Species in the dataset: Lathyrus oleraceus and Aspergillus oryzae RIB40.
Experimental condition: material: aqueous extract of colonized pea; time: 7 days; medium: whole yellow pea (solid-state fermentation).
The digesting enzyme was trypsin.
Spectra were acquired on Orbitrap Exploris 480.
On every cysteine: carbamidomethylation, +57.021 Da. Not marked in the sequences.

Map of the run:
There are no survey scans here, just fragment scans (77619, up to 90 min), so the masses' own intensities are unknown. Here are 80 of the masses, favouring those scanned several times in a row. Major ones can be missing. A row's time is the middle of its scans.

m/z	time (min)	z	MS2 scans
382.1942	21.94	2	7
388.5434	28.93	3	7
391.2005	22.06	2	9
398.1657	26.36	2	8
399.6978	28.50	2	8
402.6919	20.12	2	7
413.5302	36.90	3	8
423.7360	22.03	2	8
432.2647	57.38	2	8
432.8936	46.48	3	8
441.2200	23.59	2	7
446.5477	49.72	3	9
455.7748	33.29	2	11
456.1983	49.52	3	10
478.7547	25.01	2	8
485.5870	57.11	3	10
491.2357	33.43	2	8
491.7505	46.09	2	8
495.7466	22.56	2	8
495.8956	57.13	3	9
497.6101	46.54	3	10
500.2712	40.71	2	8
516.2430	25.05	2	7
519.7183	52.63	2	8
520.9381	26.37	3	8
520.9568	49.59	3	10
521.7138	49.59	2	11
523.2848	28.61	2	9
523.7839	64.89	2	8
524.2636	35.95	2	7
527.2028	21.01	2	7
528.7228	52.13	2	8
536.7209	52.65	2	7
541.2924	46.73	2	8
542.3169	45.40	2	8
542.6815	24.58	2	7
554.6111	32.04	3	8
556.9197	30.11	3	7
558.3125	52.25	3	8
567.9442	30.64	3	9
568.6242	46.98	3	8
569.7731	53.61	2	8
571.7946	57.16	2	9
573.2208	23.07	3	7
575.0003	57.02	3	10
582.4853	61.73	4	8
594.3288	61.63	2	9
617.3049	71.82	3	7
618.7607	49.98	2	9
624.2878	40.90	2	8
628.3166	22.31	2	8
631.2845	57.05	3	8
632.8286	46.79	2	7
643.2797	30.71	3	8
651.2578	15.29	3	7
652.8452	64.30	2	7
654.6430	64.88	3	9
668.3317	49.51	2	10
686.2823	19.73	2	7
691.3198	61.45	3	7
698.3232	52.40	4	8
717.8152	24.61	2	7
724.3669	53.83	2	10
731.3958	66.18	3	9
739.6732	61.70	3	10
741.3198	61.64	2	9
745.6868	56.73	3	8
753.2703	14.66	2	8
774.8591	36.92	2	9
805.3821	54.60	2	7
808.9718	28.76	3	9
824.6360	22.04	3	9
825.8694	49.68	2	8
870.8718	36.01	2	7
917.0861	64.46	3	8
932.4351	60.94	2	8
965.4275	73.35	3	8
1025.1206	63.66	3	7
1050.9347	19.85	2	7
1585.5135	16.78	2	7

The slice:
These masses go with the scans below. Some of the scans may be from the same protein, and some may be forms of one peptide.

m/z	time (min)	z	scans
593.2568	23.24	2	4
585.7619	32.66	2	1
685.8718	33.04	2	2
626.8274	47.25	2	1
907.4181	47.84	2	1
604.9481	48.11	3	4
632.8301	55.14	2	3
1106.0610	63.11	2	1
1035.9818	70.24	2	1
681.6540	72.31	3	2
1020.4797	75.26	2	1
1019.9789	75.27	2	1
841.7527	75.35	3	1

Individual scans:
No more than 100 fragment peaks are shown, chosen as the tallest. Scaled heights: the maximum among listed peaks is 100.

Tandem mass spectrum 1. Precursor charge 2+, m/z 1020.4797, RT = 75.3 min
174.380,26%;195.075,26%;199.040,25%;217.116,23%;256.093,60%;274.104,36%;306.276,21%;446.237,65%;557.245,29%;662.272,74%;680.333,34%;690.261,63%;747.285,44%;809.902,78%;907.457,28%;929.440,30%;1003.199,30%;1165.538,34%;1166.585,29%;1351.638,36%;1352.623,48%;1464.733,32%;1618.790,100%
Ions assigned: y14 = 1618.790, y14^2 = 809.902, y4 = 446.237, b3-H2O = 256.093, y11 = 1351.638, b3 = 274.104, y6 = 680.333, y10 = 1165.538, y12 = 1464.733, b6-H2O = 557.245, y8 = 907.457
Top candidate: DSAFPGLWEENIYAPSSR at M+1
Chance of being right: 90%
Source protein: DNA, SC009 (AO090009000471, Q2UU40)

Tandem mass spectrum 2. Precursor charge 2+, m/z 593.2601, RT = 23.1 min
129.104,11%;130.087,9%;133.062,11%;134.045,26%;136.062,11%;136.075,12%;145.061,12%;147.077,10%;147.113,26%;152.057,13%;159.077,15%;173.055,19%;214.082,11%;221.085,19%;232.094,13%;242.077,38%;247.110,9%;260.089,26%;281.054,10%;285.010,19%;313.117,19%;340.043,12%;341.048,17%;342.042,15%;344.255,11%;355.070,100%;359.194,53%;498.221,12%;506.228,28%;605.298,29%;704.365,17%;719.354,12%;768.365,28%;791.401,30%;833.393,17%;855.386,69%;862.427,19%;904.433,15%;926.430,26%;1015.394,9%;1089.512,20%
Ions assigned: y7 = 855.386, y3 = 359.194, b3-H2O = 242.077, y7-CH4SO = 791.401, y5 = 605.298, y6 = 768.365, y4 = 506.228, y1 = 147.113, b3 = 260.089, y8 = 926.430, b2 = 173.055, y8-CH4SO = 862.427, b4-H2O = 313.117, y6-CH4SO = 704.365, int SA = 159.077, a3 = 232.094, y9-H2O^2 = 498.221, imm(Y) = 136.075, a2 = 145.061, y1-H2O = 129.104, y1-NH3 = 130.087, int VM(ox) = 247.110
Top candidate: DGSASYVM(ox)PDK
Chance of being right: 99%
Source protein: DNA, SC009 (AO090009000471, Q2UU40)

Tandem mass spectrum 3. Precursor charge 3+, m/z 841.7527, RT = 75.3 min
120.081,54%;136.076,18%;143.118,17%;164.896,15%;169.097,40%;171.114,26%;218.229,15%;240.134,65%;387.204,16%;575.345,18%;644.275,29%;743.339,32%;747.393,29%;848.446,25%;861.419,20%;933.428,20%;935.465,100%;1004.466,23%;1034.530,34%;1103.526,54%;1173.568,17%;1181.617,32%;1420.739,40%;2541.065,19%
Ions assigned: y9 = 935.465, int PAA = 240.134, b11 = 1103.526, imm(F) = 120.081, int PA = 169.097, y14 = 1420.739, y10 = 1034.530, y11 = 1181.617, y7 = 747.393, b2 = 171.114, y8 = 848.446, b10 = 1004.466, b9 = 933.428, y5 = 575.345, a2 = 143.118, int VW(kyn)P = 387.204
Top candidate: AVW(kyn)PGDM(ox)GVAVPAAFVSTGDLESVK
Chance of being right: 30%
Next best: AVW(kyn)P(ox)GDMGVAVPAAFVSTGDLESVK (5%)
Source protein: DNA, SC009 (AO090009000471, Q2UU40), if the peptide is right

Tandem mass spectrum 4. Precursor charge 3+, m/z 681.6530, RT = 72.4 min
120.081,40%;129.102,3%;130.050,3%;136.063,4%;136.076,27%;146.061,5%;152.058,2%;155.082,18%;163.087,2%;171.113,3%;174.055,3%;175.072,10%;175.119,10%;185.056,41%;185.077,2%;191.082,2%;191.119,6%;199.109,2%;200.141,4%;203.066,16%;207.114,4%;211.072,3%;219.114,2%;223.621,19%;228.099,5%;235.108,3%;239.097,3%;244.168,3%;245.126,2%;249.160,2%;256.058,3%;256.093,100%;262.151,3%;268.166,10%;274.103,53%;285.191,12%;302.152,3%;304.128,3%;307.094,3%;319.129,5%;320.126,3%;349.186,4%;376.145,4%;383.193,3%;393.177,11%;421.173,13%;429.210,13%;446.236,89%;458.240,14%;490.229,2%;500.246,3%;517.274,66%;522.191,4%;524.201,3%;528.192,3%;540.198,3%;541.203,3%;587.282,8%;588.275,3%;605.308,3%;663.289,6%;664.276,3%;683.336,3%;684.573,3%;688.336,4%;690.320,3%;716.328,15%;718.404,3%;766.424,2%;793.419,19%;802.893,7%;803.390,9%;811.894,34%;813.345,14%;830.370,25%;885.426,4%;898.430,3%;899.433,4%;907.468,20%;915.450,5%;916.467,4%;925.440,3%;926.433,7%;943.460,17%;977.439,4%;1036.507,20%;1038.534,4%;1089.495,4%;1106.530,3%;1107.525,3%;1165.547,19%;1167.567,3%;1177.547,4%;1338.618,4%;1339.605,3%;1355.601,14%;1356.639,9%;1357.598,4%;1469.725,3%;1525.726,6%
Ions assigned: b3-H2O = 256.093, y4 = 446.236, y5 = 517.274, b3 = 274.103, b2-H2O = 185.056, imm(F) = 120.081, y14^2 = 811.894, imm(Y) = 136.076, y8 = 907.468, y9 = 1036.507, y7 = 793.419, y10 = 1165.547, y4^2 = 223.621, int PG = 155.082, b2 = 203.066, int PGLW(kyn)EE = 716.328, int PGLW(kyn) = 458.240, b4 = 421.173, y4-NH3 = 429.210, a4 = 393.177, int PGL = 268.166, y1 = 175.119, a2 = 175.072, y14-NH3^2 = 803.390, int PGLW(kyn)E = 587.282, y14-H2O^2 = 802.893, int AF-CO = 191.119, y13 = 1525.726, int YA-CO = 207.114, y3 = 349.186, y15^2 = 885.426, b7 = 688.336, int W(kyn)E = 320.126, int YA = 235.108, int FPG = 302.152, y2 = 262.151, y5-NH3 = 500.246, int GL = 171.113, y2-NH3 = 245.126, int AF = 219.114, int GLW(kyn)E = 490.229
Top candidate: DSAFPGLW(kyn)EENIYAPSSR
Chance of being right: 90%
Source protein: DNA, SC009 (AO090009000471, Q2UU40)

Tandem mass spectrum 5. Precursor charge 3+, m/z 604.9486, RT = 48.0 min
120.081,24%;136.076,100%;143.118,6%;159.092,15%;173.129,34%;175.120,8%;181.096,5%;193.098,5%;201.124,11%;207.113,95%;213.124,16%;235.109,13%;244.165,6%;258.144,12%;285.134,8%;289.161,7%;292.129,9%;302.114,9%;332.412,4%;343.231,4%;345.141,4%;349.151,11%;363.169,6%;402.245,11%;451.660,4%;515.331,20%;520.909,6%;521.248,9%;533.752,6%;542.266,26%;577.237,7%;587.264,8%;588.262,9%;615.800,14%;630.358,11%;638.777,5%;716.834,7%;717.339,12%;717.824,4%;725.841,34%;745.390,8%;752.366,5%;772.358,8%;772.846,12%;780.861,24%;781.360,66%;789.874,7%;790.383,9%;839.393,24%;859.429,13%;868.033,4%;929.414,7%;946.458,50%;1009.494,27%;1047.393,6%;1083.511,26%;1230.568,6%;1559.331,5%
Ions assigned: imm(Y) = 136.076, a2 = 207.113, y13-NH3^2 = 781.360, y8 = 946.458, y12^2 = 725.841, y9^2 = 542.266, y9 = 1083.511, y13-H2O^2 = 780.861, imm(F) = 120.081, y4 = 515.331, y10^2 = 615.800, b2 = 235.109, y7 = 859.429, y12-NH3^2 = 717.339, y5 = 630.358, int YQG = 349.151, y3 = 402.245, int YQ = 292.129, y13^2 13C = 790.383, y1 = 175.120, y6 = 745.390, int FH = 285.134, y13^2 = 789.874, y2 = 289.161, y12-H2O^2 = 716.834, b3 = 363.169, y9-NH3^2 = 533.752, y10 = 1230.568
Top candidate: AYQGYFHSNDDLLNR
Chance of being right: 99%
Source protein: DNA, SC009 (AO090009000471, Q2UU40)

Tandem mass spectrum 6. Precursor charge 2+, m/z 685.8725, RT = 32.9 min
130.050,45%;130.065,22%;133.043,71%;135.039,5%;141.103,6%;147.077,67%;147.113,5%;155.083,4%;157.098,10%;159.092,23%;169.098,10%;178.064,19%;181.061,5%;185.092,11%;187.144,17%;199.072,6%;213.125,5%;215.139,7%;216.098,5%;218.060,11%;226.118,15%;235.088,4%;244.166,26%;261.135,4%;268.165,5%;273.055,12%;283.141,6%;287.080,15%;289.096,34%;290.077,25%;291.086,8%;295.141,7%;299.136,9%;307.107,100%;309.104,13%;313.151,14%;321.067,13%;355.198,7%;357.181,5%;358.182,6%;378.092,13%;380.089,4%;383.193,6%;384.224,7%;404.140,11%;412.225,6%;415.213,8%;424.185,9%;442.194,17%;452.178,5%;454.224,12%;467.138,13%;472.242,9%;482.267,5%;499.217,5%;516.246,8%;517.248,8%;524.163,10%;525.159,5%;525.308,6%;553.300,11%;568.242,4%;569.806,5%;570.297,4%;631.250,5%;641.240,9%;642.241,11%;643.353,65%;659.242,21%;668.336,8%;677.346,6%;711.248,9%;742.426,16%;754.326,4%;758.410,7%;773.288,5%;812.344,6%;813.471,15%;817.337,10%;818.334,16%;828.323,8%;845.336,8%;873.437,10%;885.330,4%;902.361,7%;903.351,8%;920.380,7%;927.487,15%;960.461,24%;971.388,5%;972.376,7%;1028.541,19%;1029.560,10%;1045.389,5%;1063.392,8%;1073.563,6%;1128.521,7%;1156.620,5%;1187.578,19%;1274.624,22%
Ions assigned: y6 = 643.353, y10 = 1028.541, a2 = 187.144, y7 = 742.426, y8 = 813.471, y9 = 927.487, b2 = 215.139, y11 = 1156.620, y11-H2O^2 = 569.806, y11-NH3^2 = 570.297
Top candidate: TLQTNAVPVNTGR
Chance of being right: 85%
Source protein: DNA, SC009 (AO090009000471, Q2UU40)

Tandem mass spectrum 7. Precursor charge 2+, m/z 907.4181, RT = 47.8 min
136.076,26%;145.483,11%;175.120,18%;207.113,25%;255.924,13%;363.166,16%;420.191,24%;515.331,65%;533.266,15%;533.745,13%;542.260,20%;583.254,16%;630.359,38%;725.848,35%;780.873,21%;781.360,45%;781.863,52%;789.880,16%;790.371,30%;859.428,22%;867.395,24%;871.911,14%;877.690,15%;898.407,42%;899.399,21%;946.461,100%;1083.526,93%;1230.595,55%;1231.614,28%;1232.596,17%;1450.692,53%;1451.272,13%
Ions assigned: y8 = 946.461, y9 = 1083.526, y4 = 515.331, y10 = 1230.595, y12 = 1450.692, y13-NH3^2 13C = 781.863, y13-NH3^2 = 781.360, prec-NH3^2 = 898.407, y5 = 630.359, y12^2 = 725.848, imm(Y) = 136.076, a2 = 207.113, b7 = 867.395, b4 = 420.191, y7 = 859.428, y13-H2O^2 = 780.873, y9^2 = 542.260, y1 = 175.120, y13^2 = 789.880, b5 = 583.254, b3 = 363.166, y9-H2O^2 = 533.266, y9-NH3^2 = 533.745
Top candidate: AYQGYFHSNDDLLNR at M+1
Chance of being right: 99%
Source protein: DNA, SC009 (AO090009000471, Q2UU40)

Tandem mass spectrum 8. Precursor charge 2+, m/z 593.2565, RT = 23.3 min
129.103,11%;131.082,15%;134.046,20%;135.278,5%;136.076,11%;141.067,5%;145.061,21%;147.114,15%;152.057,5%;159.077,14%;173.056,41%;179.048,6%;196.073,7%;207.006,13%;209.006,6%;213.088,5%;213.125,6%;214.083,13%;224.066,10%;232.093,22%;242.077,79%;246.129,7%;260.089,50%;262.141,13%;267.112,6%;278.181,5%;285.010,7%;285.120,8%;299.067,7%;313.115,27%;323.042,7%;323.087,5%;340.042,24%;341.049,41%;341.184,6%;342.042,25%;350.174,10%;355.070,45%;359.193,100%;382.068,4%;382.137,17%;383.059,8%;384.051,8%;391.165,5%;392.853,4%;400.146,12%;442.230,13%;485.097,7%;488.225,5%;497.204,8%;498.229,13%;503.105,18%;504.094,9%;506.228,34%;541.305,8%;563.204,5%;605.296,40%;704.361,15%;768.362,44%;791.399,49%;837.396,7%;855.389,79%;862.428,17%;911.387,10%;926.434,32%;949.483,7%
Same precursor as scan 2 and at about the same time. Shared peaks include scan 2's b3, y1, y3, y4, y5, y6, y7 and y8.
Ions assigned: y3 = 359.193, b3-H2O = 242.077, y7 = 855.389, b3 = 260.089, y7-CH4SO = 791.399, y6 = 768.362, b2 = 173.056, y5 = 605.296, y4 = 506.228, y8 = 926.434, b4-H2O = 313.115, a3 = 232.093, a2 = 145.061, y8-CH4SO = 862.428, y6-CH4SO = 704.361, y1 = 147.114, int SA-CO = 131.082, int SA = 159.077, y2 = 262.141, y9-H2O^2 = 498.229, y4-CH4SO = 442.230, b5-H2O = 400.146, y1-H2O = 129.103, imm(Y) = 136.076, int SYV = 350.174, y7-H2O = 837.396, y3-H2O = 341.184, y4-H2O = 488.225, int PD = 213.088, b6-H2O = 563.204, int SA-H2O = 141.067
Top candidate: DGSASYVM(ox)PDK
Chance of being right: 99%
Source protein: DNA, SC009 (AO090009000471, Q2UU40)

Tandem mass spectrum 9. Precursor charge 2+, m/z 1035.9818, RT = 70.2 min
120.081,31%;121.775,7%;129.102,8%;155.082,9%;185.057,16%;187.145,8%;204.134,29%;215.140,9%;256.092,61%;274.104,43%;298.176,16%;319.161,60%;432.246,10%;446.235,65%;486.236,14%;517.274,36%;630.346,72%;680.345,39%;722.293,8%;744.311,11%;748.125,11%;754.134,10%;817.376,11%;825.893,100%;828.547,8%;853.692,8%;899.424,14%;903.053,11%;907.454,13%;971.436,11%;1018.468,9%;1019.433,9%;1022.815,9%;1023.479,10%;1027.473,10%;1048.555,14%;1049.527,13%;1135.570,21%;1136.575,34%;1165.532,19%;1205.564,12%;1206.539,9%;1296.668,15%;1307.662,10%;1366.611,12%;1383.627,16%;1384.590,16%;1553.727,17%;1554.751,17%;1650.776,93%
Compared with scan 4, the neutral mass is about 28.01 Da heavier. Shared peaks include scan 4's b3, y4, y5, y8 and y10. Shifted by that mass, divided by the ion's charge: scan 4's y13 to 1553.727, y14^2 to 825.893, y15^2 to 899.424.
Ions assigned: y14^2 = 825.893, y14 = 1650.776, y4 = 446.235, b3-H2O = 256.092, b3 = 274.104, y6 = 680.345, y5 = 517.274, imm(F) = 120.081, y10 = 1165.532, y13 = 1553.727, b2-H2O = 185.057, y11 = 1383.627, int PGLW(diox) = 486.236, y15^2 = 899.424, y8 = 907.454, y11-NH3 = 1366.611, y14-NH3^2 = 817.376, prec-NH3^2 = 1027.473, int PG = 155.082
Top candidate: DSAFPGLW(diox)EENIYAPSSR
Chance of being right: 90%
Source protein: DNA, SC009 (AO090009000471, Q2UU40)

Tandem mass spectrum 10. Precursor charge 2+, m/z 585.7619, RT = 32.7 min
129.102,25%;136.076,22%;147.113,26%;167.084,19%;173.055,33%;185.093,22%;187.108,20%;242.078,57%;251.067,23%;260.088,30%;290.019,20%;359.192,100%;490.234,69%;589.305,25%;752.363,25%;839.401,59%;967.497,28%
Ions assigned: y3 = 359.192, y4 = 490.234, y7 = 839.401, b3-H2O = 242.078, b2 = 173.055, b3 = 260.088, y1 = 147.113, y1-H2O = 129.102, y5 = 589.305, y6 = 752.363, imm(Y) = 136.076
Top candidate: DGSASYVMPDK at M+1
Chance of being right: 99%
Source protein: DNA, SC009 (AO090009000471, Q2UU40)

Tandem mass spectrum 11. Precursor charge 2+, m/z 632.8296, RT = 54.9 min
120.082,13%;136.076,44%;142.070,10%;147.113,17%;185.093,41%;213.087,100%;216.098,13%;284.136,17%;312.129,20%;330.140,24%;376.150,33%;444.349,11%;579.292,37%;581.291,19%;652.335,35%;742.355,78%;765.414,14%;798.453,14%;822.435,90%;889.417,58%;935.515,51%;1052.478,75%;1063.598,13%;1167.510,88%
Ions assigned: y8 = 822.435, y9 = 935.515, y6 = 652.335, b5 = 330.140, b5-H2O = 312.129, y5 = 581.291, y1 = 147.113, y7 = 765.414, imm(F) = 120.082, int SGA = 216.098
Top candidate: GGSGALGLAFSEAK
Chance of being right: 99%
Source protein: DNA, SC009 (AO090009000471, Q2UU40)

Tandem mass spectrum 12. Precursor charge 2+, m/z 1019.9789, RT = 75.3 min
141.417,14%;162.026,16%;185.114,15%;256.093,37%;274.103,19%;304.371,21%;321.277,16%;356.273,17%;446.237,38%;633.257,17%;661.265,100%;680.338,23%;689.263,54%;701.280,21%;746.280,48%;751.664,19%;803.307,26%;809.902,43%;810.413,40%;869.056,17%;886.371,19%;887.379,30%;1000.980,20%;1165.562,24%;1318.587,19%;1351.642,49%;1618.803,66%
Compared with scan 4, this peptide measures about 3.99 Da lighter. Recurring here: scan 4's b3, y4 and y10. Shifted by that mass, divided by the ion's charge: scan 4's y14^2 to 809.902.
Ions assigned: y14 = 1618.803, y11 = 1351.642, y14^2 = 809.902, y4 = 446.237, b3-H2O = 256.093, y10 = 1165.562, y6 = 680.338, b3 = 274.103
Top candidate: DSAFPGLWEENIYAPSSR
Chance of being right: 90%
Source protein: DNA, SC009 (AO090009000471, Q2UU40)

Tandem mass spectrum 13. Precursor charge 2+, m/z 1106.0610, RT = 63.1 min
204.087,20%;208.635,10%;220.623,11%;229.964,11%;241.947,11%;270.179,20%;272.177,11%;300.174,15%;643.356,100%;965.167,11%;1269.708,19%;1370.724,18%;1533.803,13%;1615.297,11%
Ions assigned: y6 = 643.356, y12 = 1269.708, y13 = 1370.724, b2 = 300.174, y14 = 1533.803, a2 = 272.177
Top candidate: IWYSGAYTLQTNAVPVNTGR
Chance of being right: 90%
Source protein: DNA, SC009 (AO090009000471, Q2UU40)

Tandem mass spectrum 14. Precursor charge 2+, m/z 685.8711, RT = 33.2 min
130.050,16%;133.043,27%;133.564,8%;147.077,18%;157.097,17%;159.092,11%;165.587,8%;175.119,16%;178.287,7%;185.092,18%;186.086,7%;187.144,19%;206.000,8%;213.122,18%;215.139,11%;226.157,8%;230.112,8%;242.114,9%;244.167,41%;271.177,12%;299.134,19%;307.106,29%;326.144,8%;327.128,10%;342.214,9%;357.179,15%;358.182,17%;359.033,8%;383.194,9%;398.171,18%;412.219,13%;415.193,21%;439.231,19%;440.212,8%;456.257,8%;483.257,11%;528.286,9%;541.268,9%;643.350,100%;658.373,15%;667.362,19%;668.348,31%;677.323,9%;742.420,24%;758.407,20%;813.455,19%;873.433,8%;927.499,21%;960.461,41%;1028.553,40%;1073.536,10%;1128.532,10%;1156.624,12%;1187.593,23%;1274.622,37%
Same precursor as scan 6 and at about the same time. Recurring here: scan 6's b2, y6, y7, y8, y9 and y10.
Ions assigned: y6 = 643.350, y10 = 1028.553, y7 = 742.420, int QTNA = 415.193, y9 = 927.499, y8 = 813.455, a2 = 187.144, y1 = 175.119, int PVNT = 412.219, b2 = 215.139, b5-NH3 = 541.268, y5-H2O = 528.286
Top candidate: TLQTNAVPVNTGR
Chance of being right: 99%
Source protein: DNA, SC009 (AO090009000471, Q2UU40)

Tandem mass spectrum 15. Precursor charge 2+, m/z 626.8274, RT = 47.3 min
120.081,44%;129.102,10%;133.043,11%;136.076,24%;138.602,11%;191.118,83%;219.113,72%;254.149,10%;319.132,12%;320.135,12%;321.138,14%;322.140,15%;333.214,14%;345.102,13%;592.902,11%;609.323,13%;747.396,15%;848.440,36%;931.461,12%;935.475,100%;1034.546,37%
Ions assigned: y9 = 935.475, a2 = 191.118, b2 = 219.113, imm(F) = 120.081, y10 = 1034.546, y8 = 848.440, y7 = 747.396, y3 = 333.214, y1-H2O = 129.102
Top candidate: AFVSTGDLESVK
Chance of being right: 90%
Source protein: DNA, SC009 (AO090009000471, Q2UU40)

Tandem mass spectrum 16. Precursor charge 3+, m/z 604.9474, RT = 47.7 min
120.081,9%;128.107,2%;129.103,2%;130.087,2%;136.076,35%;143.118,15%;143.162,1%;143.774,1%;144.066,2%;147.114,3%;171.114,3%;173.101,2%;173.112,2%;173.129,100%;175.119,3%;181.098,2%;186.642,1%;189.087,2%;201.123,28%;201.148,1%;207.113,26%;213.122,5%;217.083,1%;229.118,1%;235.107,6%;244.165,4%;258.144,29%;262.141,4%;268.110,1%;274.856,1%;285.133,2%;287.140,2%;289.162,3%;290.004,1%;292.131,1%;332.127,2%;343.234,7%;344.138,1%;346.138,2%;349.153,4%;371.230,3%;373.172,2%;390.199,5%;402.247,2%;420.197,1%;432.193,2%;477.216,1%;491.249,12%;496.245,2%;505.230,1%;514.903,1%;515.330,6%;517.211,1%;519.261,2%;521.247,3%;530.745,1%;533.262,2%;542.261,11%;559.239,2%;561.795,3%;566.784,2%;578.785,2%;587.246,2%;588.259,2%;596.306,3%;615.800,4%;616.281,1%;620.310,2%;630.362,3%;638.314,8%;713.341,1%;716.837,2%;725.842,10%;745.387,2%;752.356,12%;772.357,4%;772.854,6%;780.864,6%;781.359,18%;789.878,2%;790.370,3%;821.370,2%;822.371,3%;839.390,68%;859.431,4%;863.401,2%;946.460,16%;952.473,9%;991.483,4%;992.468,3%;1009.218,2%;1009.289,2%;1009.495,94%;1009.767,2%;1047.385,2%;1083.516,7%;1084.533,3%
The same precursor as scan 5 and at about the same time. Recurring here: scan 5's y6, y7, y8, y9, y9^2, y10^2, y12^2 and y13^2.
Ions assigned: imm(Y) = 136.076, a2 = 207.113, y13-NH3^2 = 781.359, y8 = 946.460, y9^2 = 542.261, y12^2 = 725.842, imm(F) = 120.081, y9 = 1083.516, y13-H2O^2 = 780.864, b2 = 235.107, y4 = 515.330, y10^2 = 615.800, y7 = 859.431, int YQG = 349.153, y2 = 289.162, y5 = 630.362, y1 = 175.119, y13^2 = 789.878, y3 = 402.247, y12-H2O^2 = 716.837, b3-NH3 = 346.138, y9-H2O^2 = 533.262, y6 = 745.387
Top candidate: AYQGYFHSNDDLLNR
Chance of being right: 99%
Source protein: DNA, SC009 (AO090009000471, Q2UU40)
Probable co-eluting peptide: SIGISNFTQDK/2 at m/z 605.31, with y1 = 147.114, b2 = 201.123, b3 = 258.144, y2 = 262.141, b4 = 371.230, y3 = 390.199, y4 = 491.249, y5 = 638.314, y6 = 752.356, y7 = 839.390, y8 = 952.473, y9 = 1009.495

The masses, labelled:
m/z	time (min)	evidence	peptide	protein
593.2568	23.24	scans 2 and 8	DGSASYVM(ox)PDK	DNA, SC009 (Q2UU40)
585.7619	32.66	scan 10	DGSASYVMPDK at M+1	DNA, SC009 (Q2UU40)
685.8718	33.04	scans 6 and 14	TLQTNAVPVNTGR	DNA, SC009 (Q2UU40)
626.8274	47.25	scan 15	AFVSTGDLESVK	DNA, SC009 (Q2UU40)
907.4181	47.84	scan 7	AYQGYFHSNDDLLNR at M+1	DNA, SC009 (Q2UU40)
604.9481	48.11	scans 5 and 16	AYQGYFHSNDDLLNR	DNA, SC009 (Q2UU40)
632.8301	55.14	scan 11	GGSGALGLAFSEAK	DNA, SC009 (Q2UU40)
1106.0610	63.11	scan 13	IWYSGAYTLQTNAVPVNTGR	DNA, SC009 (Q2UU40)
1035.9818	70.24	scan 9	DSAFPGLW(diox)EENIYAPSSR	DNA, SC009 (Q2UU40)
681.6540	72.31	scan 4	DSAFPGLW(kyn)EENIYAPSSR	DNA, SC009 (Q2UU40)
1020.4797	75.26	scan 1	DSAFPGLWEENIYAPSSR at M+1	DNA, SC009 (Q2UU40)
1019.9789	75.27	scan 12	DSAFPGLWEENIYAPSSR	DNA, SC009 (Q2UU40)
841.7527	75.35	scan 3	AVW(kyn)PGDM(ox)GVAVPAAFVSTGDLESVK (only a guess)	DNA, SC009 (Q2UU40), if the peptide is right

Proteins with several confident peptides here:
- Scans 1, 2, 4, 5, 6, 7, 8, 9, 10, 11, 12, 13, 14, 15 and 16: 7 peptides of DNA, SC009 (AO090009000471, Q2UU40). These scans cover residues 36-53, 108-121, 148-158, 199-233 and 277-288 of its 619 residues. Scan 3 may belong here too.